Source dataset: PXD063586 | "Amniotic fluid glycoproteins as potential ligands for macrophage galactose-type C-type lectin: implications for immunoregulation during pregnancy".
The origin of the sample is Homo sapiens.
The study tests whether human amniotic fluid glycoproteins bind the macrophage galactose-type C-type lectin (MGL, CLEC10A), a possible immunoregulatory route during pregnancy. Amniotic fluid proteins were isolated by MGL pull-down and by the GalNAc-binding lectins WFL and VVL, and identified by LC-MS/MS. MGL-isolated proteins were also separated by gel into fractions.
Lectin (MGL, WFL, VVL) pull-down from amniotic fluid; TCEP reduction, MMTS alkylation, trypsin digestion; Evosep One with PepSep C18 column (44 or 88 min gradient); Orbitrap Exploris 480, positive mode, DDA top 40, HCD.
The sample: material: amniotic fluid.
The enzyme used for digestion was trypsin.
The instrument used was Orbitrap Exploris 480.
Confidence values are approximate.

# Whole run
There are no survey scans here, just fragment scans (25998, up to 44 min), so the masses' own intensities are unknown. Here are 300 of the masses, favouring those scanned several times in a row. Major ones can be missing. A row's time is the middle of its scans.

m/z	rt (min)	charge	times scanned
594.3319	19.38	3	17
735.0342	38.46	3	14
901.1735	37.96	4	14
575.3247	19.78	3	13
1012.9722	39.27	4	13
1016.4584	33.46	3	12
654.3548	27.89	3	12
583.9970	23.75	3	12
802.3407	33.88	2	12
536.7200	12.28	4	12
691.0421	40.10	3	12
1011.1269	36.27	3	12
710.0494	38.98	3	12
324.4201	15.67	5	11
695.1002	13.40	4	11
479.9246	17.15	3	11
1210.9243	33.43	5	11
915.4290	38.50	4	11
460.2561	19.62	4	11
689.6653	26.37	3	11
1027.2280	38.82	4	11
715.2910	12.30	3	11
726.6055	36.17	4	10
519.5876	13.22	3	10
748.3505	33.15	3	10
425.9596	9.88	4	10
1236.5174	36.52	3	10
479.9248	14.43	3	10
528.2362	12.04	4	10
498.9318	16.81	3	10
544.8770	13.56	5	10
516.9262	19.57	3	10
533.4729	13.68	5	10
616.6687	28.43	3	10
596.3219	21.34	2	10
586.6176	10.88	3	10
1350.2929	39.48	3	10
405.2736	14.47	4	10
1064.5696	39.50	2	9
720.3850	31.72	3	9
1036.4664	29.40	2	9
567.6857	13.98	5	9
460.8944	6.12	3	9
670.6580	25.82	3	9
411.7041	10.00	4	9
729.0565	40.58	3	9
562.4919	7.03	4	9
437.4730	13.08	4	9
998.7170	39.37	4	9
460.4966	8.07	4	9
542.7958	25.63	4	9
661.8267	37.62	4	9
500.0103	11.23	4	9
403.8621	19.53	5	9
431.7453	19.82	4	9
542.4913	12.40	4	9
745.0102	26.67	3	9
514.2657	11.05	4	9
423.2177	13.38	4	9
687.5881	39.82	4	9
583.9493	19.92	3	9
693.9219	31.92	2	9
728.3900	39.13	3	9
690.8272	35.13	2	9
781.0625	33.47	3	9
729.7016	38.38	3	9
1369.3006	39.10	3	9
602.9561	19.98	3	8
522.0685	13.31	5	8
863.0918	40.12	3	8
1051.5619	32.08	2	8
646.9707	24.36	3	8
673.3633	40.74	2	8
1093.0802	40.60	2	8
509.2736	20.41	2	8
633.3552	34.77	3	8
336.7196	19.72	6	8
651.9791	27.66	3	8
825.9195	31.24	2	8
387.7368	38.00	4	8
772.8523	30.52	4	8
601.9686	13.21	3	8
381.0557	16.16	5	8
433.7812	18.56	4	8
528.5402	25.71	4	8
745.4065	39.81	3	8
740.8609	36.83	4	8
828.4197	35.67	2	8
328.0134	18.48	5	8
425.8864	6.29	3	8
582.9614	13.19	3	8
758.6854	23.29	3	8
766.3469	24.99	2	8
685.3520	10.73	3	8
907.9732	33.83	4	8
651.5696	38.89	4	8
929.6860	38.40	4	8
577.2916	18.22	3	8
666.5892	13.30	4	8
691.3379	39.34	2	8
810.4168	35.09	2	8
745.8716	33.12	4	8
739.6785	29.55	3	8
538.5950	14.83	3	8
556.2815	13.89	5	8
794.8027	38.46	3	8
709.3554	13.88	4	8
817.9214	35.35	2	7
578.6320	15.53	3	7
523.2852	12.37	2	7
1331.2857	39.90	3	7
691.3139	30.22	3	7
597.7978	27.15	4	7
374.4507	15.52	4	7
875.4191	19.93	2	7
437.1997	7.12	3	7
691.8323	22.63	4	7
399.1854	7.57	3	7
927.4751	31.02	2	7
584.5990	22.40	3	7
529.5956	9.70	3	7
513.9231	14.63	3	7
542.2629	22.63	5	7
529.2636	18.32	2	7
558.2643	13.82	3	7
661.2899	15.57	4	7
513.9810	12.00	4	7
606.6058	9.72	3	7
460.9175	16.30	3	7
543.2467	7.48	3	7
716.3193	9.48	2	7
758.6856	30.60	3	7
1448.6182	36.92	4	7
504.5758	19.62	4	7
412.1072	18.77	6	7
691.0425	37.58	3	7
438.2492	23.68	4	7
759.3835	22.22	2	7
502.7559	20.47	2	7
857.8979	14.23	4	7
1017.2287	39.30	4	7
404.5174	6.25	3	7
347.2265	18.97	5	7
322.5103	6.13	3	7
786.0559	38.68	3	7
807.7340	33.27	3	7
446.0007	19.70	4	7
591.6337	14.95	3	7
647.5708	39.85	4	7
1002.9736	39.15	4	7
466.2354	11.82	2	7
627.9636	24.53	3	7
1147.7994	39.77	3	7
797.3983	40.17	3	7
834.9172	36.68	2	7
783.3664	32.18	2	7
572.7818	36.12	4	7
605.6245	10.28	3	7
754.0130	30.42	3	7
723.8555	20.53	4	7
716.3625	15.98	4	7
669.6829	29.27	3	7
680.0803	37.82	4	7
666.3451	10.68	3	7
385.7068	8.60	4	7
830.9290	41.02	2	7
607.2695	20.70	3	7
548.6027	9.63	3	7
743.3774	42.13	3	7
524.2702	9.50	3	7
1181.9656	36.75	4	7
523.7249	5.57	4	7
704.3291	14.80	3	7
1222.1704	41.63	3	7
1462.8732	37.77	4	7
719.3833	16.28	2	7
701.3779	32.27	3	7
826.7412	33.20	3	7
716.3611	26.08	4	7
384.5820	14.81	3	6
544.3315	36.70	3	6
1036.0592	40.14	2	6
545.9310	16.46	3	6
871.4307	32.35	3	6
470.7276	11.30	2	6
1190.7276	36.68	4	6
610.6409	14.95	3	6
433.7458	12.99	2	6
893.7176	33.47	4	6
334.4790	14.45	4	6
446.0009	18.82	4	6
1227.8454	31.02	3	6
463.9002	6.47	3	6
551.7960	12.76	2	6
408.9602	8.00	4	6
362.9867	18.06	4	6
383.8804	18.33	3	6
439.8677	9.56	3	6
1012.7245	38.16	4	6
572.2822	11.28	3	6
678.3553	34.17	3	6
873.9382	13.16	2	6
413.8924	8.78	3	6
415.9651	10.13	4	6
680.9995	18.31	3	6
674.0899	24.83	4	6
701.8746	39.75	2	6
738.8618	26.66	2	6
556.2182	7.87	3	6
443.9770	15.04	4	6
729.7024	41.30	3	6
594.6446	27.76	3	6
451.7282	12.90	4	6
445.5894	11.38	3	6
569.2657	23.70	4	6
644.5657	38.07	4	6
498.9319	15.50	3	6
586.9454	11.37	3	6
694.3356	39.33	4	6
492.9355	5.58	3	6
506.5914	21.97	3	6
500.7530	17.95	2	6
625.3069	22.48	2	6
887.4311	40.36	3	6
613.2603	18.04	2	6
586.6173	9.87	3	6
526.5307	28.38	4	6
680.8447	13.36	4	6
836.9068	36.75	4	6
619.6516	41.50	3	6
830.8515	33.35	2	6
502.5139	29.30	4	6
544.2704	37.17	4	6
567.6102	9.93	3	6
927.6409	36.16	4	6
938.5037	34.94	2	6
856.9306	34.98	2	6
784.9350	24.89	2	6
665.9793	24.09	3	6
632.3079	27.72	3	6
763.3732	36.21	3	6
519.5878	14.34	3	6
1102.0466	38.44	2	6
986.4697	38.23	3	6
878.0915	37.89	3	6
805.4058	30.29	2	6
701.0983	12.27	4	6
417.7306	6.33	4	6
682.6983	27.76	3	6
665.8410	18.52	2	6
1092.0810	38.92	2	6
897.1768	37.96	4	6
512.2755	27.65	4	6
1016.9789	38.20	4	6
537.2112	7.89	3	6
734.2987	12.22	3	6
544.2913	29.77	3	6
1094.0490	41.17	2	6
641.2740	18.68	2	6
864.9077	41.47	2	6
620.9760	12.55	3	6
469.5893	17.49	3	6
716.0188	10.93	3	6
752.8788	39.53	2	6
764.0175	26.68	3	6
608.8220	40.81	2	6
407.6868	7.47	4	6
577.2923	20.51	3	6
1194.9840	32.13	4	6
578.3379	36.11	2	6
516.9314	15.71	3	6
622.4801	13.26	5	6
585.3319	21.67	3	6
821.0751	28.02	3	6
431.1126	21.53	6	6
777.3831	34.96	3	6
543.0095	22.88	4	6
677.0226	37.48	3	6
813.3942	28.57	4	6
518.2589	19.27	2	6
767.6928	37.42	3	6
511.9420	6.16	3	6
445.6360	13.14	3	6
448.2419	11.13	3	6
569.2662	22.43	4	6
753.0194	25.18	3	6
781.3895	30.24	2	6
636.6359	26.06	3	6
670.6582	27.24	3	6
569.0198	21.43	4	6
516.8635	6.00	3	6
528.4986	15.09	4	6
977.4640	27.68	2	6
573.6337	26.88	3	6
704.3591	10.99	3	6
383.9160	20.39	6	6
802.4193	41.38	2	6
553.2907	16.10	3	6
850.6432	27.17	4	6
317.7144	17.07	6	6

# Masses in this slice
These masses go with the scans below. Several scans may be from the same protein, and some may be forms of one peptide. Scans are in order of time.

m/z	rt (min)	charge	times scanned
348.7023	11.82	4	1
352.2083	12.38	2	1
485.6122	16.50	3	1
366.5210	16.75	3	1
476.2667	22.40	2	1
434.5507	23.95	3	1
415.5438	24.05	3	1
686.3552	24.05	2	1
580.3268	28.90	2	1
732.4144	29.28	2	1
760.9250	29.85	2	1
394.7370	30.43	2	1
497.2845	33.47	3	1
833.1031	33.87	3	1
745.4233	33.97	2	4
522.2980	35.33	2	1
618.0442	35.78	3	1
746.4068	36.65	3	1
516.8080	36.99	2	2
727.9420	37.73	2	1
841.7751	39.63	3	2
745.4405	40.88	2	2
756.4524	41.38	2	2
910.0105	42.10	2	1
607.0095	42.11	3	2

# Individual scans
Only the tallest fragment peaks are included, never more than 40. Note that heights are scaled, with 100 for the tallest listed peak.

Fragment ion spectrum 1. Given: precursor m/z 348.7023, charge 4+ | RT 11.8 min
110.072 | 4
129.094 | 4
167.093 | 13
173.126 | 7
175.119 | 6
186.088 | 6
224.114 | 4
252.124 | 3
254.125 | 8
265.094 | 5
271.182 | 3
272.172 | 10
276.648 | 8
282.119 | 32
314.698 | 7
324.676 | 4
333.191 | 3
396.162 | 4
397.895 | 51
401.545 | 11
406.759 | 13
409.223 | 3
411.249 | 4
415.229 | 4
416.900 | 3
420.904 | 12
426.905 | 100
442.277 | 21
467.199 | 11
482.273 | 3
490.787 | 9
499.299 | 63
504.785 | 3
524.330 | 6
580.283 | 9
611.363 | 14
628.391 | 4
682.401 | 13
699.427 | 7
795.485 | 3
Ions assigned:
110.072 → immonium H
173.126 → a2
175.119 → y1
186.088 → NA internal
254.125 → SH[+57.0215]-CO internal
271.182 → y4^2+
272.172 → y2
282.119 → SH[+57.0215] internal
314.698 → y5^2+
396.162 → SH[+57.0215]N internal
397.895 → y10^3+
406.759 → y7^2+
411.249 → y3-NH3
426.905 → y11^3+
442.277 → y8^2+
467.199 → SH[+57.0215]NA internal
490.787 → y9-NH3^2+
499.299 → y9^2+
524.330 → y4-NH3
580.283 → b5
611.363 → y5-NH3
628.391 → y5
682.401 → y6-NH3
699.427 → y6
795.485 → y7-NH3
Leading candidate: LSH[+57.0215]NAIASLRPR
Estimated probability: 45%
Runners-up: [+57.0215]-LSHNAIASLRPR (40%)
Source protein: Insulin-like growth factor-binding protein complex acid labile subunit (IGFALS, P35858)

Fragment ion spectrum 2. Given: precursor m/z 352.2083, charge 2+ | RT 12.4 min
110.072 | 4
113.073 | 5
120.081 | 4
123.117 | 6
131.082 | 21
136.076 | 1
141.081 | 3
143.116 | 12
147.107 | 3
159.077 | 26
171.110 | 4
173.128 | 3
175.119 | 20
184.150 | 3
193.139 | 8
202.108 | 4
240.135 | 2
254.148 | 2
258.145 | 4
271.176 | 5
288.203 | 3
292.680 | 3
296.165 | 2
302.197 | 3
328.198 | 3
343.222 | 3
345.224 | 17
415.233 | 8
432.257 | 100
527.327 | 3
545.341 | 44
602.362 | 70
Ions assigned:
131.082 → a2
159.077 → b2
175.119 → y1
240.135 → GLS-H2O internal
254.148 → b3-H2O
258.145 → GLS internal
271.176 → y2-NH3
288.203 → y2
292.680 → y6-H2O^2+
328.198 → y3-NH3
345.224 → y3
415.233 → y4-NH3
432.257 → y4
527.327 → y5-H2O
545.341 → y5
602.362 → y6
Leading candidate: TGLSGLR
Estimated probability: 99%
Runners-up: none found
Source protein: Insulin-like growth factor-binding protein complex acid labile subunit (IGFALS, P35858) (or a close relative)

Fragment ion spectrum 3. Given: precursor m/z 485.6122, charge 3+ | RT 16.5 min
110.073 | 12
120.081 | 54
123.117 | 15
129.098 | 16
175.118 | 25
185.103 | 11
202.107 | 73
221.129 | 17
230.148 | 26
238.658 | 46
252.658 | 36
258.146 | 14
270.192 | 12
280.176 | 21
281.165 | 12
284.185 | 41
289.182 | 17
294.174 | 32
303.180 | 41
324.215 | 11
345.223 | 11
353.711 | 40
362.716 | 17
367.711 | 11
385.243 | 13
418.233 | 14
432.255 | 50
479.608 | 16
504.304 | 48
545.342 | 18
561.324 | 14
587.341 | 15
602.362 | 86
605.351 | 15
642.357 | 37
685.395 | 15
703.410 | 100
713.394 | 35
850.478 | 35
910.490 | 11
Compared with scan 2, the neutral mass is about 751.41 Da heavier. The peaks in common include scan 2's y1, y3, y4, y5 and y6. Shifted by that mass: that scan's b2 to 910.490 (b8 here).
Ions assigned:
110.073 → immonium H
120.081 → immonium F
175.118 → y1
252.658 → b4^2+
258.146 → GLS internal
270.192 → b2
294.174 → b5-H2O^2+
303.180 → b5^2+
345.223 → y3
367.711 → b6-H2O^2+
418.233 → b7-H2O^2+
432.255 → y4
479.608 → p-H2O^3+
504.304 → b4
545.342 → y5
587.341 → b5-H2O
602.362 → y6
605.351 → b5
685.395 → y7-H2O
703.410 → y7
850.478 → y8
910.490 → b8
Leading candidate: IRPHTFTGLSGLR
Estimated probability: 99%
Runners-up: none found
Source protein: Insulin-like growth factor-binding protein complex acid labile subunit (IGFALS, P35858)

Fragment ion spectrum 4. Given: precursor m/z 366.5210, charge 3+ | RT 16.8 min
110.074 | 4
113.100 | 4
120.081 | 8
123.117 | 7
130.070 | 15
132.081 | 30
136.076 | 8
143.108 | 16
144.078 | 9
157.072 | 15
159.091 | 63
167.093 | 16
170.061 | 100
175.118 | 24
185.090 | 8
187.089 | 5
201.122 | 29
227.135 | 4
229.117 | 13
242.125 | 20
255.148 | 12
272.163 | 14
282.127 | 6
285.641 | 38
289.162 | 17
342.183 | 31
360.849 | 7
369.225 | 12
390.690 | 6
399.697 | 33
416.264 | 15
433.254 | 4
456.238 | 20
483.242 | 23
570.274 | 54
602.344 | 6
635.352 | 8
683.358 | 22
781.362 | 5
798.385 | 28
Ions assigned:
159.091 → immonium W
175.118 → y1
201.122 → LS internal
229.117 → LD internal
242.125 → y3^2+
285.641 → y4^2+
289.162 → y2
342.183 → y5^2+
360.849 → p-NH3^3+
390.690 → y6-H2O^2+
399.697 → y6^2+
456.238 → y7^2+
483.242 → y3
570.274 → y4
683.358 → y5
781.362 → y6-NH3
798.385 → y6
Leading candidate: WLDLSH[+57.0215]NR
Estimated probability: 90%
Runners-up: none found
Source protein: Insulin-like growth factor-binding protein complex acid labile subunit (IGFALS, P35858)

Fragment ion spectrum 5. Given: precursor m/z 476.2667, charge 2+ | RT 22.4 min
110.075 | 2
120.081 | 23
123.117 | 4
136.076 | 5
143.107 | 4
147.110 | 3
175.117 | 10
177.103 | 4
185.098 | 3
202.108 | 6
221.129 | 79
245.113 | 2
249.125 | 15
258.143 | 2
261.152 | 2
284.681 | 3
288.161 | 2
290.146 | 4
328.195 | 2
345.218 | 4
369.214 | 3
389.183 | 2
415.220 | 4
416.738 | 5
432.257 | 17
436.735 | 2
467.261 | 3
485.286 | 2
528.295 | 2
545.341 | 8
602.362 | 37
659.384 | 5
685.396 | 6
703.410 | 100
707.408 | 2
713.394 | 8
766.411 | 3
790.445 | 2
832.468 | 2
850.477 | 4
Relative to scan 2, the neutral mass is about 248.12 Da heavier. Recurring here: scan 2's y1, y4, y5 and y6.
Ions assigned:
120.081 → immonium F
175.117 → y1
221.129 → a2
249.125 → b2
258.143 → GLS internal
328.195 → y3-NH3
389.183 → b4-H2O
416.738 → y8-H2O^2+
432.257 → y4
467.261 → p-H2O^2+
545.341 → y5
602.362 → y6
685.396 → y7-H2O
703.410 → y7
832.468 → y8-H2O
850.477 → y8
Leading candidate: TFTGLSGLR
Estimated probability: 99%
Runners-up: none found
Source protein: Insulin-like growth factor-binding protein complex acid labile subunit (IGFALS, P35858)

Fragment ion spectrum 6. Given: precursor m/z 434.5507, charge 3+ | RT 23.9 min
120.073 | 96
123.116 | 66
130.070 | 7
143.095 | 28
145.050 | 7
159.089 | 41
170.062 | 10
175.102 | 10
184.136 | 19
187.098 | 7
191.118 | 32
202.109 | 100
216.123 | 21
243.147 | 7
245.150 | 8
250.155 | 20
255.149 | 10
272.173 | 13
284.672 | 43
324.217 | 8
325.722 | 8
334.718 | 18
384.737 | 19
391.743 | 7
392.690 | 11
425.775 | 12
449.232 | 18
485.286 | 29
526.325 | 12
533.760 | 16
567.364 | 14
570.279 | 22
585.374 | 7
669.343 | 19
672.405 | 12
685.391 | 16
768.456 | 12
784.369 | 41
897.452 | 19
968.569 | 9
Ions assigned:
159.089 → immonium W
191.118 → a2
392.690 → y6^2+
449.232 → y7^2+
533.760 → y8-NH3^2+
570.279 → y4
669.343 → y5
784.369 → y6
897.452 → y7
Leading candidate: AFWLDVSH[+57.0215]NR
Estimated probability: 35%
Runners-up: other (65%)
Source protein: Insulin-like growth factor-binding protein complex acid labile subunit (IGFALS, P35858), if the peptide is right

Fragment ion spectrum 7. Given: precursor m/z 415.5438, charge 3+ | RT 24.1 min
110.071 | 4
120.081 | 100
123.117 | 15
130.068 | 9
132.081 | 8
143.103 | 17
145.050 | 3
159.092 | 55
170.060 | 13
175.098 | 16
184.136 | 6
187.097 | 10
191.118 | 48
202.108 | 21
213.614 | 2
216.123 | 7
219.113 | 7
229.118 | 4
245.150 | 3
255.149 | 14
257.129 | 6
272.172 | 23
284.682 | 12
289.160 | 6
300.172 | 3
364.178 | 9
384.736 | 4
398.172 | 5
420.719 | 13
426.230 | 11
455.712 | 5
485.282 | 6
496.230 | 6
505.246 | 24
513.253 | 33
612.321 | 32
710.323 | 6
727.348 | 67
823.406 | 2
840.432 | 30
Ions assigned:
110.071 → immonium H
120.081 → immonium F
159.092 → immonium W
191.118 → a2
213.614 → y3^2+
219.113 → b2
229.118 → LD internal
257.129 → y4^2+
289.160 → y2
300.172 → WL internal
364.178 → y6^2+
420.719 → y7^2+
496.230 → y4-NH3
505.246 → y8-NH3^2+
513.253 → y4
612.321 → y5
710.323 → y6-NH3
727.348 → y6
823.406 → y7-NH3
840.432 → y7
Leading candidate: AFWLDVSHNR
Estimated probability: 99%
Runners-up: none found
Source protein: Insulin-like growth factor-binding protein complex acid labile subunit (IGFALS, P35858)

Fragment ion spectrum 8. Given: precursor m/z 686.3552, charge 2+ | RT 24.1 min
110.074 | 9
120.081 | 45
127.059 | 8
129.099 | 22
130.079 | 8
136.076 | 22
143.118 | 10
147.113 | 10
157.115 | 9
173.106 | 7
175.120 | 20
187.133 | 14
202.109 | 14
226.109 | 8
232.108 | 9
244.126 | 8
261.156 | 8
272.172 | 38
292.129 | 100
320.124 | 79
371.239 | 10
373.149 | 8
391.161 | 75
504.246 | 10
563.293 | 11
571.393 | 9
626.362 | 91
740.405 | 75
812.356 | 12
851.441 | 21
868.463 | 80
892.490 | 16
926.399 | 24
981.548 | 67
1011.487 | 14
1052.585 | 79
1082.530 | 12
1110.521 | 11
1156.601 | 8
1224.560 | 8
Ions assigned:
120.081 → immonium F
175.120 → y1
272.172 → y2
292.129 → a2
320.124 → b2
371.239 → y3
373.149 → b3-H2O
391.161 → b3
504.246 → b4
626.362 → y6
740.405 → y7
851.441 → y8-NH3
868.463 → y8
981.548 → y9
1052.585 → y10
1082.530 → b10-H2O
Leading candidate: [+57.0215]-DFALQNPSAVPR
Estimated probability: 40%
Runners-up: D[+57.0215]FALQNPSAVPR (30%); other (30%)
Source protein: Insulin-like growth factor-binding protein complex acid labile subunit (IGFALS, P35858), if the peptide is right

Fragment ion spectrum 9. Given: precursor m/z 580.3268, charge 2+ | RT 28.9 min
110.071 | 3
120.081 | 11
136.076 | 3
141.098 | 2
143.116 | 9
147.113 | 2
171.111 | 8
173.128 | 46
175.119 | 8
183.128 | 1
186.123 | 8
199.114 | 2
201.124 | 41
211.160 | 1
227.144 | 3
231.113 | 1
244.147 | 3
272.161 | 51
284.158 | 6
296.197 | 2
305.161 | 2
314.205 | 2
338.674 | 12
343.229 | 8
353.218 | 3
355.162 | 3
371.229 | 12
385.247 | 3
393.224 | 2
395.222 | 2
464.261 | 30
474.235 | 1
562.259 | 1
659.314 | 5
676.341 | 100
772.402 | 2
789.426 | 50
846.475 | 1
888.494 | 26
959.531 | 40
Ions assigned:
120.081 → immonium F
173.128 → a2
175.119 → y1
201.124 → b2
272.161 → b3
305.161 → y2-NH3
338.674 → y6^2+
353.218 → b4-H2O
355.162 → PDAA internal
371.229 → b4
393.224 → y3
464.261 → y4
562.259 → y5-NH3
659.314 → y6-NH3
676.341 → y6
772.402 → y7-NH3
789.426 → y7
888.494 → y8
959.531 → y9
Leading candidate: SLAVLPDAAFR
Estimated probability: 99%
Runners-up: none found
Source protein: Insulin-like growth factor-binding protein complex acid labile subunit (IGFALS, P35858)

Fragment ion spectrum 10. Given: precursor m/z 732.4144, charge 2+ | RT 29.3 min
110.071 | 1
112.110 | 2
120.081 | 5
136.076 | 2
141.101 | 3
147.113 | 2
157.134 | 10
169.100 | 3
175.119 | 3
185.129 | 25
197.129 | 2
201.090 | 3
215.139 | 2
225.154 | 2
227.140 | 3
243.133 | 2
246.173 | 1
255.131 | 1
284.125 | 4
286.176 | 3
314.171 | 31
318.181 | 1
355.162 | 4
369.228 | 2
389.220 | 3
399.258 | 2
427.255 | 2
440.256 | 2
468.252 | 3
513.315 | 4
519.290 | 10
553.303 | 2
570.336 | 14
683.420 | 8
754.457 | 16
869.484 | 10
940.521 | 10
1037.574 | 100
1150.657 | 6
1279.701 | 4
Ions assigned:
157.134 → a2
175.119 → y1
185.129 → b2
215.139 → EL-CO internal
243.133 → EL internal
284.125 → PAD internal
286.176 → a3
314.171 → b3
355.162 → PADA internal
399.258 → a4
427.255 → b4
513.315 → y4
519.290 → y10^2+
570.336 → y5
683.420 → y6
754.457 → y7
869.484 → y8
940.521 → y9
1037.574 → y10
1150.657 → y11
1279.701 → y12
Leading candidate: LAELPADALGPLQR
Estimated probability: 99%
Runners-up: none found
Source protein: Insulin-like growth factor-binding protein complex acid labile subunit (IGFALS, P35858)

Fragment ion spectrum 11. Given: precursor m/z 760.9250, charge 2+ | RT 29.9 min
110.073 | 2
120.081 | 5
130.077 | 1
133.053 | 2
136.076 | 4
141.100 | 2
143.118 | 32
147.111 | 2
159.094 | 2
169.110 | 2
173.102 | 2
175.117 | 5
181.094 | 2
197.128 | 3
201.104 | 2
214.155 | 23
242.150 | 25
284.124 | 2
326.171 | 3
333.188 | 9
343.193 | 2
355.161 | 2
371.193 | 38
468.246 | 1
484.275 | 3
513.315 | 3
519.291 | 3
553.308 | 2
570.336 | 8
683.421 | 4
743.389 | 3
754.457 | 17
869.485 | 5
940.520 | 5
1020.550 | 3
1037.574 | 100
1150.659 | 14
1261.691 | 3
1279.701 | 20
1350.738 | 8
Relative to scan 10, the neutral mass is about 57.02 Da heavier. Shared peaks include scan 10's y6, y7, y8, y9, y10, y10^2+, y11 and y12. Shifted by that mass: scan 10's b2 to 242.150, b3 to 371.193, b4 to 484.275.
Ions assigned:
143.118 → a1
175.117 → y1
214.155 → a2
242.150 → b2
284.124 → PAD internal
355.161 → PADA internal
371.193 → b3
468.246 → PADAL internal
484.275 → b4
513.315 → y4
519.291 → y10^2+
553.308 → y5-NH3
570.336 → y5
683.421 → y6
754.457 → y7
869.485 → y8
940.520 → y9
1020.550 → y10-NH3
1037.574 → y10
1150.659 → y11
1261.691 → y12-H2O
1279.701 → y12
1350.738 → y13
Leading candidate: [+57.0215]-LAELPADALGPLQR
Estimated probability: 85%
Runners-up: other (15%)
Source protein: Insulin-like growth factor-binding protein complex acid labile subunit (IGFALS, P35858)

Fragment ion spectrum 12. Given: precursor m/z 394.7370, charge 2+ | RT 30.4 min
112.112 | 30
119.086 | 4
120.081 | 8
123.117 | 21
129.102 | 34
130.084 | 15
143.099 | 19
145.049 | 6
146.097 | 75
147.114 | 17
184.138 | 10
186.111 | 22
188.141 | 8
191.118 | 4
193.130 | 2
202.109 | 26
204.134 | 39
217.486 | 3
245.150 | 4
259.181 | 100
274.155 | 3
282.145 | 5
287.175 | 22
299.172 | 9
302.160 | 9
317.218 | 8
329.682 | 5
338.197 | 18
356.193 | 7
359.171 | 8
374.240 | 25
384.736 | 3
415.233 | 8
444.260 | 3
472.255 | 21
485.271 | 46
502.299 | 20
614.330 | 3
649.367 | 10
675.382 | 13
Ions assigned:
112.112 → a1
120.081 → immonium F
129.102 → y1-H2O
130.084 → y1-NH3
147.114 → y1
204.134 → y2
259.181 → a2
287.175 → b2
299.172 → QGL internal
317.218 → y3
356.193 → QGLG internal
374.240 → y4
415.233 → b3
444.260 → a4
472.255 → b4
485.271 → y5-NH3
502.299 → y5
649.367 → y6
Leading candidate: [+26.0157]-LFQGLGK
Estimated probability: 85%
Runners-up: other (15%)
Source protein: Insulin-like growth factor-binding protein complex acid labile subunit (IGFALS, P35858)

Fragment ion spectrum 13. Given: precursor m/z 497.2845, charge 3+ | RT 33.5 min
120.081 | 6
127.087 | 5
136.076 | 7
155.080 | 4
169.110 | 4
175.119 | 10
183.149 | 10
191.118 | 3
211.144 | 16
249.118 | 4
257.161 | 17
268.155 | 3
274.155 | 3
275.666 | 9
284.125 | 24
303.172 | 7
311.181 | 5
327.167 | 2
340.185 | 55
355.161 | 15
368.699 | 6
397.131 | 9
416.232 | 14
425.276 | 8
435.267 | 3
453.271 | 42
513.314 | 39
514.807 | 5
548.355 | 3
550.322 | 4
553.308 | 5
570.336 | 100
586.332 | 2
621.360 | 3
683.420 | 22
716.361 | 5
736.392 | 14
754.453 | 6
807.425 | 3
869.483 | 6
Relative to scan 10, the neutral mass is about 26.02 Da heavier. Shared peaks include scan 10's y1, y4, y5, y6, y7 and y8. Shifted by that mass: that scan's b2 to 211.144, b3 to 340.185, b4 to 453.271.
Ions assigned:
127.087 → GP-CO internal
155.080 → GP internal
175.119 → y1
183.149 → a2
211.144 → b2
257.161 → y4^2+
284.125 → PAD internal
340.185 → b3
355.161 → PADA internal
425.276 → a4
453.271 → b4
513.314 → y4
550.322 → b5
553.308 → y5-NH3
570.336 → y5
621.360 → b6
683.420 → y6
736.392 → b7
754.453 → y7
807.425 → b8
869.483 → y8
Leading candidate: [+26.0157]-LAELPADALGPLQR
Estimated probability: 90%
Runners-up: none found
Source protein: Insulin-like growth factor-binding protein complex acid labile subunit (IGFALS, P35858)

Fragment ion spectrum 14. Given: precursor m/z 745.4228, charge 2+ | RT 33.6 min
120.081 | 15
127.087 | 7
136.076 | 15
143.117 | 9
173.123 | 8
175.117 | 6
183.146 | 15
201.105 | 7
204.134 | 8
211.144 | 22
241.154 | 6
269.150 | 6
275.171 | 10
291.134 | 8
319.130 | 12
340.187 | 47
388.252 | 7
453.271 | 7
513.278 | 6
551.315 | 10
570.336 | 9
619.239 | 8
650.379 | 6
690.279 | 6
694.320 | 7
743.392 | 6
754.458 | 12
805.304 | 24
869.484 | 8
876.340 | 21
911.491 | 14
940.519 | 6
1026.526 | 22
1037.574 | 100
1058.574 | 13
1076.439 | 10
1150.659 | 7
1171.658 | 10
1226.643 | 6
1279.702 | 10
The same neutral mass as scan 13, at another charge and at about the same time. The peaks in common include that scan's b2, b3, b4, y1, y5, y7 and y8.
Ions assigned:
175.117 → y1
211.144 → b2
340.187 → b3
453.271 → b4
570.336 → y5
754.458 → y7
869.484 → y8
940.519 → y9
1037.574 → y10
1150.659 → y11
1279.702 → y12
Leading candidate: [+26.0157]-LAELPADALGPLQR
Estimated probability: 85%
Runners-up: other (15%)
Source protein: Insulin-like growth factor-binding protein complex acid labile subunit (IGFALS, P35858)

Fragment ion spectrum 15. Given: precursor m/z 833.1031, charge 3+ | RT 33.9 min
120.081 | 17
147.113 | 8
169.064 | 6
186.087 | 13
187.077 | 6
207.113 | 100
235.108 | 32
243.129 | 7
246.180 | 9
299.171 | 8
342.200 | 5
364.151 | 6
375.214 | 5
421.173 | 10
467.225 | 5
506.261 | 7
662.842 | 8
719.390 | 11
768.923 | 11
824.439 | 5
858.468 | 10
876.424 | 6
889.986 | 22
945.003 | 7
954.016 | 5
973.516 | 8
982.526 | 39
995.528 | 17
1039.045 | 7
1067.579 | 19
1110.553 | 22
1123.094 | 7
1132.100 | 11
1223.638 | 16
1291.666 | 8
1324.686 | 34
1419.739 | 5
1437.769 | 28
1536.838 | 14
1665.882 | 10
Ions assigned:
120.081 → immonium F
147.113 → y1
186.087 → GQ internal
207.113 → a2
235.108 → b2
246.180 → y2
299.171 → LGQ internal
342.200 → LEV internal
364.151 → b3
421.173 → b4
467.225 → TLDH internal
662.842 → y11^2+
719.390 → y12^2+
768.923 → y13^2+
824.439 → y14-H2O^2+
858.468 → y7
889.986 → y15^2+
945.003 → y16-H2O^2+
954.016 → y16^2+
973.516 → y17-H2O^2+
982.526 → y17^2+
995.528 → y8
1067.579 → y19^2+
1110.553 → y9
1123.094 → y20-H2O^2+
1132.100 → y20^2+
1223.638 → y10
1324.686 → y11
1437.769 → y12
1536.838 → y13
1665.882 → y14
Leading candidate: SFEGLGQLEVLTLDHNQLQEVK
Estimated probability: 99%
Runners-up: none found
Source protein: Insulin-like growth factor-binding protein complex acid labile subunit (IGFALS, P35858)

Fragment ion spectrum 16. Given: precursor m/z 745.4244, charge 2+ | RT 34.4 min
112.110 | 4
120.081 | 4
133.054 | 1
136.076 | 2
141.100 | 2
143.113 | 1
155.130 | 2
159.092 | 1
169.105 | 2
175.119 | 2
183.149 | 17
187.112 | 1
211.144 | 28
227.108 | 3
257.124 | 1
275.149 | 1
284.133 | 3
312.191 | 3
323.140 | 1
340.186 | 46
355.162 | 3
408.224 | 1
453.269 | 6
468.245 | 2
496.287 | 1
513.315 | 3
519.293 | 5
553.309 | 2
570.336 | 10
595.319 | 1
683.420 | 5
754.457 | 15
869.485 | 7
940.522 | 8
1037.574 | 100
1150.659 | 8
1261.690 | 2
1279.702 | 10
The same neutral mass as scan 13, in a different charge state. Shared peaks include scan 13's b3, b4, y1, y4, y5, y6, y7 and y8.
Ions assigned:
112.110 → a1
175.119 → y1
183.149 → a2
211.144 → b2
312.191 → a3
340.186 → b3
355.162 → PADA internal
453.269 → b4
468.245 → PADAL internal
496.287 → y4-NH3
513.315 → y4
519.293 → y10^2+
553.309 → y5-NH3
570.336 → y5
683.420 → y6
754.457 → y7
869.485 → y8
940.522 → y9
1037.574 → y10
1150.659 → y11
1261.690 → y12-H2O
1279.702 → y12
Leading candidate: [+26.0157]-LAELPADALGPLQR
Estimated probability: 85%
Runners-up: other (15%)
Source protein: Insulin-like growth factor-binding protein complex acid labile subunit (IGFALS, P35858)

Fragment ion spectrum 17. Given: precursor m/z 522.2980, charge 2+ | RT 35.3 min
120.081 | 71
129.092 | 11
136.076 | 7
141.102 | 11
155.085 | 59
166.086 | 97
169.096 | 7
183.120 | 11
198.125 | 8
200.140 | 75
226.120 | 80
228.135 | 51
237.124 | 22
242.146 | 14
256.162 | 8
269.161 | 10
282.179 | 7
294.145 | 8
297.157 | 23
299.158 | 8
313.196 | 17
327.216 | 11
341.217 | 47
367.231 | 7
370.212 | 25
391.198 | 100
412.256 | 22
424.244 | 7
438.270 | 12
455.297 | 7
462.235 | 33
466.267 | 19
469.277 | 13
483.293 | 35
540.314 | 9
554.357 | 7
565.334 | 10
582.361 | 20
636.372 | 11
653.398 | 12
Ions assigned:
120.081 → immonium F
141.102 → AP-CO internal
166.086 → y1
169.096 → AP internal
200.140 → a2
226.120 → APG internal
228.135 → b2
237.124 → y2
294.145 → y3
297.157 → APGA internal
341.217 → b3
391.198 → y4
412.256 → b4
455.297 → a5
462.235 → y5
466.267 → b5-NH3
483.293 → b5
565.334 → b6-NH3
582.361 → b6
636.372 → b7-NH3
653.398 → b7
Leading candidate: NLIAAVAPGAF
Estimated probability: 99%
Runners-up: none found
Source protein: Insulin-like growth factor-binding protein complex acid labile subunit (IGFALS, P35858)

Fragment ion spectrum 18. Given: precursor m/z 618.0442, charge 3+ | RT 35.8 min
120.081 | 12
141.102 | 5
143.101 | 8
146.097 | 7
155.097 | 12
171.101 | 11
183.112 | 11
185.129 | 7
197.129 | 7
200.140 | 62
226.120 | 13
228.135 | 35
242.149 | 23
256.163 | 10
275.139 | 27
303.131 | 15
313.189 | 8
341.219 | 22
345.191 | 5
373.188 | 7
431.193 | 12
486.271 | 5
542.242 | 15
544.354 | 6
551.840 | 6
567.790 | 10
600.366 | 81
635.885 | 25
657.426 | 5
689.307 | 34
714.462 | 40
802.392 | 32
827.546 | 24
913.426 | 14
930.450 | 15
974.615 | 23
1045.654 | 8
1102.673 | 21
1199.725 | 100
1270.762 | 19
Compared with scan 17, this peptide measures about 808.53 Da heavier. Shared peaks include scan 17's b2 and b3. Shifted by that mass: scan 17's y1 to 974.615 (y8 here), y2 to 1045.654 (y9 here), y3 to 1102.673 (y10 here), y4 to 1199.725 (y11 here), y5 to 1270.762 (y12 here).
Ions assigned:
120.081 → immonium F
185.129 → IA internal
200.140 → a2
226.120 → APG internal
228.135 → b2
242.149 → AAV internal
313.189 → AAVA internal
341.219 → b3
373.188 → PGAF internal
486.271 → PGAFL internal
544.354 → y4
551.840 → y10^2+
600.366 → y11^2+
635.885 → y12^2+
714.462 → y6
827.546 → y7
974.615 → y8
1045.654 → y9
1102.673 → y10
1199.725 → y11
1270.762 → y12
Leading candidate: NLIAAVAPGAFLGLK[+57.0215]ALR
Estimated probability: 70%
Runners-up: other (30%)
Source protein: Insulin-like growth factor-binding protein complex acid labile subunit (IGFALS, P35858), if the peptide is right

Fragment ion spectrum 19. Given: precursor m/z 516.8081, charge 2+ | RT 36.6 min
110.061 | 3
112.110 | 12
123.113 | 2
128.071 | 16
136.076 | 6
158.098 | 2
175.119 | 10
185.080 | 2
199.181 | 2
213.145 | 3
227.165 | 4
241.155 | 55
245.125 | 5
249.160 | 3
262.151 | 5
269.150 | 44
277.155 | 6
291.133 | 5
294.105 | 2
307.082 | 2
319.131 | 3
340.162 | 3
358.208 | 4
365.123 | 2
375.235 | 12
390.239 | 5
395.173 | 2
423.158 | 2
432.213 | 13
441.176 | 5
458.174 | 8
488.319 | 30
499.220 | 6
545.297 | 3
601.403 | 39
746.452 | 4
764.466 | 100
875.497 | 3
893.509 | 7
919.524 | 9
Ions assigned:
112.110 → a1
136.076 → immonium Y
175.119 → y1
241.155 → a2
245.125 → y2-NH3
249.160 → YL-CO internal
262.151 → y2
269.150 → b2
277.155 → YL internal
358.208 → y3-NH3
375.235 → y3
390.239 → YLL internal
432.213 → b3
488.319 → y4
545.297 → b4
601.403 → y5
746.452 → y6-H2O
764.466 → y6
875.497 → y7-H2O
893.509 → y7
Leading candidate: [+26.0157]-LEYLLLSR
Estimated probability: 85%
Runners-up: other (15%)
Source protein: Insulin-like growth factor-binding protein complex acid labile subunit (IGFALS, P35858)

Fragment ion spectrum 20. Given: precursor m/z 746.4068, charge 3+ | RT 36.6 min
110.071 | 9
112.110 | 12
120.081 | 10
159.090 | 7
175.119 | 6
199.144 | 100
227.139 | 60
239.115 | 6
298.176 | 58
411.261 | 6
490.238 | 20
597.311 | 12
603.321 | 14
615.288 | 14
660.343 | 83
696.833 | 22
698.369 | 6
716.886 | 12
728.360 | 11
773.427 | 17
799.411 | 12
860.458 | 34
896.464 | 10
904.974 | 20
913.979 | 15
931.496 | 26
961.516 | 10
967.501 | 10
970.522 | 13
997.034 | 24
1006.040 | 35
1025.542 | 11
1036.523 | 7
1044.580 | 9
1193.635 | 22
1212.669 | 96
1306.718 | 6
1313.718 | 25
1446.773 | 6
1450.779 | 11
Ions assigned:
110.071 → immonium H
120.081 → immonium F
175.119 → y1
199.144 → a2
227.139 → b2
239.115 → HT internal
298.176 → b3
411.261 → b4
490.238 → y4
603.321 → y5
660.343 → y6
716.886 → y14-H2O^2+
773.427 → y7
860.458 → y8
904.974 → y18-H2O^2+
913.979 → y18^2+
931.496 → y9
961.516 → y19-H2O^2+
970.522 → y19^2+
997.034 → y20-H2O^2+
1006.040 → y20^2+
1025.542 → b10
1044.580 → y10
1193.635 → b12
1212.669 → y12
1306.718 → b13
1313.718 → y13
1446.773 → b15-H2O
1450.779 → y14
Leading candidate: [+26.0157]-SLALGTFAHTPALASLGLSNNR
Estimated probability: 80%
Runners-up: other (20%)
Source protein: Insulin-like growth factor-binding protein complex acid labile subunit (IGFALS, P35858), if the peptide is right

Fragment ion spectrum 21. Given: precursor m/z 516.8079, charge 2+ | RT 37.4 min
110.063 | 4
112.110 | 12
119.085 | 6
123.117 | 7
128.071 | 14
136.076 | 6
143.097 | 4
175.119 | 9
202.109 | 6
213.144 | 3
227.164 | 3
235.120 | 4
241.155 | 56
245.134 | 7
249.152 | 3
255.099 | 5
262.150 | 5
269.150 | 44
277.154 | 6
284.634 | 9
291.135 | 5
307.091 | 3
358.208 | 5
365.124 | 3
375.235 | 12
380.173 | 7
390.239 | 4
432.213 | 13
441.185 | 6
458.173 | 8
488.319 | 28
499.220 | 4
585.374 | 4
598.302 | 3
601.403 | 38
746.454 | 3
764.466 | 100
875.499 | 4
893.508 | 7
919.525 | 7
The same precursor as scan 19. The peaks in common include that scan's b3, y1, y2, y3, y4, y5, y6 and y7.
Ions assigned:
112.110 → a1
136.076 → immonium Y
175.119 → y1
241.155 → a2
262.150 → y2
269.150 → b2
277.154 → YL internal
358.208 → y3-NH3
375.235 → y3
390.239 → YLL internal
432.213 → b3
488.319 → y4
601.403 → y5
746.454 → y6-H2O
764.466 → y6
875.499 → y7-H2O
893.508 → y7
Leading candidate: [+26.0157]-LEYLLLSR
Estimated probability: 85%
Runners-up: other (15%)
Source protein: Insulin-like growth factor-binding protein complex acid labile subunit (IGFALS, P35858)

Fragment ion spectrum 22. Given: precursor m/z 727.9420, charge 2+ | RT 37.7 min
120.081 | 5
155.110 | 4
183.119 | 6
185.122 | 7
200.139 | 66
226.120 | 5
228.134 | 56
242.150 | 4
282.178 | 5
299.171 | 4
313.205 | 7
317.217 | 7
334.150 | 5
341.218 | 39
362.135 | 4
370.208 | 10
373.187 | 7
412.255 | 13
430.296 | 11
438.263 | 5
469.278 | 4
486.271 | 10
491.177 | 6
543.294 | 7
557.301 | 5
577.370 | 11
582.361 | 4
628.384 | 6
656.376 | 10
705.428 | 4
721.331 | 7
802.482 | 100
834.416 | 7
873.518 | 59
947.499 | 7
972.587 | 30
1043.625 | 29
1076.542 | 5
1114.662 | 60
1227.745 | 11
Relative to scan 17, this peptide measures about 411.29 Da heavier. Shared peaks include that scan's b2, b3, b4 and b6. Moved by the same mass: that scan's y1 to 577.370 (y5 here), y3 to 705.428 (y7 here), y4 to 802.482 (y8 here), y5 to 873.518 (y9 here).
Ions assigned:
120.081 → immonium F
200.139 → a2
226.120 → APG internal
228.134 → b2
242.150 → AAV internal
317.217 → y3
341.218 → b3
373.187 → PGAF internal
412.255 → b4
486.271 → PGAFL internal
543.294 → PGAFLG internal
577.370 → y5
582.361 → b6
705.428 → y7
802.482 → y8
873.518 → y9
972.587 → y10
1043.625 → y11
1114.662 → y12
1227.745 → y13
Leading candidate: NLIAAVAPGAFLGLK
Estimated probability: 99%
Runners-up: none found
Source protein: Insulin-like growth factor-binding protein complex acid labile subunit (IGFALS, P35858)

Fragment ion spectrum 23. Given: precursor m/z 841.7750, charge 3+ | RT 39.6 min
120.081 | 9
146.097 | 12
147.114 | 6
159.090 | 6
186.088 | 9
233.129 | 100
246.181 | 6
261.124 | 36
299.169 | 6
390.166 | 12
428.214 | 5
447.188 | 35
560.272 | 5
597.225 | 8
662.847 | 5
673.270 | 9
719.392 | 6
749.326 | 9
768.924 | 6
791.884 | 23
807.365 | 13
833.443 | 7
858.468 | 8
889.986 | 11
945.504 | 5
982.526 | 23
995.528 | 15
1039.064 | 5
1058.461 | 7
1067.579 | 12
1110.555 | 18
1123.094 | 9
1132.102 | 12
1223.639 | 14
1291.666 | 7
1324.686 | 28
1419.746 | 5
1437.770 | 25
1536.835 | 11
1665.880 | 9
Compared with scan 15, this peptide measures about 26.02 Da heavier. The peaks in common include that scan's y12, y12^2+, y13, y13^2+, y15^2+, y17^2+, y19^2+ and y20^2+. Moved by the same mass: that scan's b2 to 261.124, b3 to 390.166, b4 to 447.188.
Ions assigned:
120.081 → immonium F
147.114 → y1
186.088 → GQ internal
233.129 → a2
246.181 → y2
261.124 → b2
299.169 → LGQ internal
390.166 → b3
428.214 → GQLE internal
447.188 → b4
560.272 → b5
662.847 → y11^2+
719.392 → y12^2+
768.924 → y13^2+
858.468 → y7
889.986 → y15^2+
945.504 → y16-NH3^2+
982.526 → y17^2+
995.528 → y8
1039.064 → y18^2+
1067.579 → y19^2+
1110.555 → y9
1123.094 → y20-H2O^2+
1132.102 → y20^2+
1223.639 → y10
1324.686 → y11
1437.770 → y12
1536.835 → y13
Leading candidate: [+26.0157]-SFEGLGQLEVLTLDHNQLQEVK
Estimated probability: 85%
Runners-up: other (15%)
Source protein: Insulin-like growth factor-binding protein complex acid labile subunit (IGFALS, P35858)

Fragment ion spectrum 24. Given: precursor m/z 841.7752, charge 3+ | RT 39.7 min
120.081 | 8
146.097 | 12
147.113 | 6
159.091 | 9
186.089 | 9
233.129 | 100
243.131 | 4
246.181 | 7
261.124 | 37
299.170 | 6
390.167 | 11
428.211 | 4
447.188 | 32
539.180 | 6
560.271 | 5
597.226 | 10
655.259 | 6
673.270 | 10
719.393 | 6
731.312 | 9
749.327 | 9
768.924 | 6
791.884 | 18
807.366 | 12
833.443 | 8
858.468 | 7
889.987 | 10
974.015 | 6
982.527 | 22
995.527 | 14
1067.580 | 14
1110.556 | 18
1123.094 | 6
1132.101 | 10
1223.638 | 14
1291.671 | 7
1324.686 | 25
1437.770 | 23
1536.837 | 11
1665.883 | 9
The same precursor as scan 23 and at about the same time. Recurring here: that scan's y12, y12^2+, y13, y13^2+, y15^2+, y17^2+, y19^2+ and y20^2+.
Ions assigned:
120.081 → immonium F
147.113 → y1
186.089 → GQ internal
233.129 → a2
246.181 → y2
261.124 → b2
299.170 → LGQ internal
390.167 → b3
428.211 → GQLE internal
447.188 → b4
560.271 → b5
719.393 → y12^2+
768.924 → y13^2+
858.468 → y7
889.987 → y15^2+
974.015 → y17-NH3^2+
982.527 → y17^2+
995.527 → y8
1067.580 → y19^2+
1110.556 → y9
1123.094 → y20-H2O^2+
1132.101 → y20^2+
1223.638 → y10
1324.686 → y11
1437.770 → y12
1536.837 → y13
1665.883 → y14
Leading candidate: [+26.0157]-SFEGLGQLEVLTLDHNQLQEVK
Estimated probability: 80%
Runners-up: other (20%)
Source protein: Insulin-like growth factor-binding protein complex acid labile subunit (IGFALS, P35858), if the peptide is right

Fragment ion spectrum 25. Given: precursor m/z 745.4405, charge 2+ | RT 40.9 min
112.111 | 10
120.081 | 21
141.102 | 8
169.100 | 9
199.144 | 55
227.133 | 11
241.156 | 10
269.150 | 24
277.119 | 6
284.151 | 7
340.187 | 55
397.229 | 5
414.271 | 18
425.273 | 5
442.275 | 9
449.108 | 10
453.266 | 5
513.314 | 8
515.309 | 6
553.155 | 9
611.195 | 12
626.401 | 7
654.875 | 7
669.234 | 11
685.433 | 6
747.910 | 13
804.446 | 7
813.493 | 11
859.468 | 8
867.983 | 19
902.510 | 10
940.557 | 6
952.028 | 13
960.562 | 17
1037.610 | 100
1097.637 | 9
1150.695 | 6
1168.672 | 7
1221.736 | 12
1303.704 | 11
Ions assigned:
112.111 → a1
241.156 → a2
269.150 → b2
340.187 → b3
425.273 → a4
442.275 → y4
453.266 → b4
513.314 → y5
626.401 → y6
940.557 → y9
1037.610 → y10
1150.695 → y11
1221.736 → y12
Leading candidate: [+26.0157]-LEALPNSLLAPLGR
Estimated probability: 85%
Runners-up: other (15%)
Source protein: Insulin-like growth factor-binding protein complex acid labile subunit (IGFALS, P35858)

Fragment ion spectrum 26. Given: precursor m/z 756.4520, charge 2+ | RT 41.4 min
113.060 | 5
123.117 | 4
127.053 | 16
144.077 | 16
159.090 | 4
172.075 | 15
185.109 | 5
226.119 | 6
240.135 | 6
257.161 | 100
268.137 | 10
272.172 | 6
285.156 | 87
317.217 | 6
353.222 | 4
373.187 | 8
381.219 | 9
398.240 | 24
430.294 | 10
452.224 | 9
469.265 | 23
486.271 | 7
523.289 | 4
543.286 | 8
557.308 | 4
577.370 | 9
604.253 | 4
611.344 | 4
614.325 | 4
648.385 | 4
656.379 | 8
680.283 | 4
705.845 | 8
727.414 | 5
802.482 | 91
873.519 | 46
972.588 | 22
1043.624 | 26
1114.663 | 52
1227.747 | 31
Against scan 22, the neutral mass is about 57.02 Da heavier. The peaks in common include that scan's y3, y5, y8, y9, y10, y11, y12 and y13. Moved by the same mass: that scan's b2 to 285.156, b3 to 398.240.
Ions assigned:
144.077 → a1
226.119 → APG internal
257.161 → a2
285.156 → b2
317.217 → y3
353.222 → y7^2+
373.187 → PGAF internal
398.240 → b3
486.271 → PGAFL internal
523.289 → b5-NH3
577.370 → y5
802.482 → y8
873.519 → y9
972.588 → y10
1043.624 → y11
1114.663 → y12
1227.747 → y13
Leading candidate: [+57.0215]-NLIAAVAPGAFLGLK
Estimated probability: 65%
Runners-up: other (35%)
Source protein: Insulin-like growth factor-binding protein complex acid labile subunit (IGFALS, P35858), if the peptide is right

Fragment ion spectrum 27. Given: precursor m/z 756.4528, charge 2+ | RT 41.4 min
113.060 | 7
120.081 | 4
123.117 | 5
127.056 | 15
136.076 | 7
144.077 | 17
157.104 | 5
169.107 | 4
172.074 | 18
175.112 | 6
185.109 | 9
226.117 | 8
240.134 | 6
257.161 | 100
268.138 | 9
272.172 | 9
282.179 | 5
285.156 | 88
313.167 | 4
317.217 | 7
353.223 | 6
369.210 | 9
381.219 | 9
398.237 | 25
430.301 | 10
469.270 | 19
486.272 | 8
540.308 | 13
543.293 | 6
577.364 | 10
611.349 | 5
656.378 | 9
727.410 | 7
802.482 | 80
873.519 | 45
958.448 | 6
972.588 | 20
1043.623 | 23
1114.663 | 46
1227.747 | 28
Compared with scan 22, this peptide measures about 57.02 Da heavier. Shared peaks include scan 22's y3, y5, y8, y9, y10, y11, y12 and y13. Shifted by that mass: that scan's b2 to 285.156, b3 to 398.237, b4 to 469.270.
Ions assigned:
120.081 → immonium F
144.077 → a1
172.074 → b1
226.117 → APG internal
257.161 → a2
285.156 → b2
317.217 → y3
353.223 → y7^2+
381.219 → b3-NH3
398.237 → b3
430.301 → y4
469.270 → b4
486.272 → PGAFL internal
540.308 → b5
543.293 → PGAFLG internal
577.364 → y5
802.482 → y8
873.519 → y9
972.588 → y10
1043.623 → y11
1114.663 → y12
1227.747 → y13
Leading candidate: [+57.0215]-NLIAAVAPGAFLGLK
Estimated probability: 90%
Runners-up: none found
Source protein: Insulin-like growth factor-binding protein complex acid labile subunit (IGFALS, P35858)

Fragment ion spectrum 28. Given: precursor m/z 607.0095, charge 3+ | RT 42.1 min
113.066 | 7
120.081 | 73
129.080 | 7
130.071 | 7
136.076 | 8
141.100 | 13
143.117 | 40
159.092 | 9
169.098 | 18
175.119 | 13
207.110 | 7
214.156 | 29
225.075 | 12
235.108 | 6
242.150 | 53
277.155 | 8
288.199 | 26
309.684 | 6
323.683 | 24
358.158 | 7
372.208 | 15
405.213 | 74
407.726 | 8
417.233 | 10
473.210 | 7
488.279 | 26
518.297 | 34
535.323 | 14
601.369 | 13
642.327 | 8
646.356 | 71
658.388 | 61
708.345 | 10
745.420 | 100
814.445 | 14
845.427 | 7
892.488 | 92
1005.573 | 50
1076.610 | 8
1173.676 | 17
Ions assigned:
120.081 → immonium F
136.076 → immonium Y
143.117 → a1
169.098 → PA internal
175.119 → y1
214.156 → a2
235.108 → AY internal
242.150 → b2
277.155 → YL internal
405.213 → b3
488.279 → y4
518.297 → b4
601.369 → y5
646.356 → b5
658.388 → y6
745.420 → y7
814.445 → b7
892.488 → y8
1005.573 → y9
1076.610 → y10
Leading candidate: [+57.0215]-LAYLQPALFSGLAELR
Estimated probability: 70%
Runners-up: other (30%)
Source protein: Insulin-like growth factor-binding protein complex acid labile subunit (IGFALS, P35858), if the peptide is right

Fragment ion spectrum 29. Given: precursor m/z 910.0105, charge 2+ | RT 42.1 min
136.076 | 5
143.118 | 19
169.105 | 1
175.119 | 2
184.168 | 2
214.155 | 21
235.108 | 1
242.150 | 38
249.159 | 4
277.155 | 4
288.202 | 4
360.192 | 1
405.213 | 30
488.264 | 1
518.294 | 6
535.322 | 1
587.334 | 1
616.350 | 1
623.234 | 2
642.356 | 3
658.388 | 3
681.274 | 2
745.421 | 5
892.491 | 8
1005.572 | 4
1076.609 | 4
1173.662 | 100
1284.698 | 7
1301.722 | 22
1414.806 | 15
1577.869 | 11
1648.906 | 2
Ions assigned:
136.076 → immonium Y
143.118 → a1
175.119 → y1
214.155 → a2
235.108 → AY internal
242.150 → b2
249.159 → YL-CO internal
277.155 → YL internal
288.202 → y2
405.213 → b3
518.294 → b4
587.334 → y11^2+
642.356 → y12-H2O^2+
658.388 → y6
745.421 → y7
892.491 → y8
1005.572 → y9
1076.609 → y10
1173.662 → y11
1284.698 → y12-NH3
1301.722 → y12
1414.806 → y13
1577.869 → y14
1648.906 → y15
Leading candidate: [+57.0215]-LAYLQPALFSGLAELR
Estimated probability: 85%
Runners-up: other (15%)
Source protein: Insulin-like growth factor-binding protein complex acid labile subunit (IGFALS, P35858)

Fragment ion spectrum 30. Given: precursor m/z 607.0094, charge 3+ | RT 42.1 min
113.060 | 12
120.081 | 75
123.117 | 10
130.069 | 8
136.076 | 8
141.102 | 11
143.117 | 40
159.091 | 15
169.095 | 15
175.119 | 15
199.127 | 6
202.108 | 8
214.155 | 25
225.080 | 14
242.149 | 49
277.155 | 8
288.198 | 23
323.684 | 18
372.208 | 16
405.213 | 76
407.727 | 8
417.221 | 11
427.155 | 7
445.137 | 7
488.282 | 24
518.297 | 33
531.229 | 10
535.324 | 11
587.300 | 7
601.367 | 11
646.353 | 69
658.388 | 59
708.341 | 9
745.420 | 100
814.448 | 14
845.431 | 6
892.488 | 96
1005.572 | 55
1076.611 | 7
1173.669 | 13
The same neutral mass as scan 29, in a different charge state and at about the same time. Shared peaks include that scan's b4, y1, y6, y7, y8, y9, y10 and y11.
Ions assigned:
120.081 → immonium F
136.076 → immonium Y
143.117 → a1
175.119 → y1
214.155 → a2
242.149 → b2
277.155 → YL internal
405.213 → b3
488.282 → y4
518.297 → b4
601.367 → y5
646.353 → b5
658.388 → y6
745.420 → y7
814.448 → b7
892.488 → y8
1005.572 → y9
1076.611 → y10
1173.669 → y11
Leading candidate: [+57.0215]-LAYLQPALFSGLAELR
Estimated probability: 70%
Runners-up: other (30%)
Source protein: Insulin-like growth factor-binding protein complex acid labile subunit (IGFALS, P35858), if the peptide is right

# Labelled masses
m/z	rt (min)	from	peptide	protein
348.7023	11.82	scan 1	LSH[+57.0215]NAIASLRPR (site uncertain)	IGFALS
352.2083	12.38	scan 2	TGLSGLR	IGFALS (or a close relative)
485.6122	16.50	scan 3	IRPHTFTGLSGLR	IGFALS
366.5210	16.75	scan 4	WLDLSH[+57.0215]NR	IGFALS
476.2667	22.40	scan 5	TFTGLSGLR	IGFALS
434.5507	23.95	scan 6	AFWLDVSH[+57.0215]NR (only a guess)	IGFALS, if the peptide is right
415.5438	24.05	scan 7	AFWLDVSHNR	IGFALS
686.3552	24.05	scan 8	[+57.0215]-DFALQNPSAVPR (only a guess)	IGFALS, if the peptide is right
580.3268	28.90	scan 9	SLAVLPDAAFR	IGFALS
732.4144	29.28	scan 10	LAELPADALGPLQR	IGFALS
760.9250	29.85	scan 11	[+57.0215]-LAELPADALGPLQR	IGFALS
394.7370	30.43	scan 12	[+26.0157]-LFQGLGK	IGFALS
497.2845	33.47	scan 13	[+26.0157]-LAELPADALGPLQR	IGFALS
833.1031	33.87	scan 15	SFEGLGQLEVLTLDHNQLQEVK	IGFALS
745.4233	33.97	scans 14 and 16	[+26.0157]-LAELPADALGPLQR	IGFALS
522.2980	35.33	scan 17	NLIAAVAPGAF	IGFALS
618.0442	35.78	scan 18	NLIAAVAPGAFLGLK[+57.0215]ALR (uncertain)	IGFALS, if the peptide is right
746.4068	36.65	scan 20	[+26.0157]-SLALGTFAHTPALASLGLSNNR (uncertain)	IGFALS, if the peptide is right
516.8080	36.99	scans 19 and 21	[+26.0157]-LEYLLLSR	IGFALS
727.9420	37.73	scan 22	NLIAAVAPGAFLGLK	IGFALS
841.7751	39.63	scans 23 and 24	[+26.0157]-SFEGLGQLEVLTLDHNQLQEVK	IGFALS
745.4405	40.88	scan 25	[+26.0157]-LEALPNSLLAPLGR	IGFALS
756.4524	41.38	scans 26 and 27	[+57.0215]-NLIAAVAPGAFLGLK	IGFALS
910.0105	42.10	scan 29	[+57.0215]-LAYLQPALFSGLAELR	IGFALS
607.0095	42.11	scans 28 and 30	[+57.0215]-LAYLQPALFSGLAELR (uncertain)	IGFALS, if the peptide is right

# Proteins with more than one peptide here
- Scans 1, 2, 3, 4, 5, 7, 9, 10, 11, 12, 13, 14, 15, 16, 17, 19, 21, 22, 23, 25, 27 and 29: 15 peptides of Insulin-like growth factor-binding protein complex acid labile subunit (IGFALS, P35858). These scans cover residues 181-191, 206-221, 252-266, 270-277, 297-308, 333-354, 401-413, 453-467 and 470-507 of its 605 residues. 1 of the peptides could also come from a close relative. Scans 6, 8, 18, 20, 24, 26, 28 and 30 may belong here too.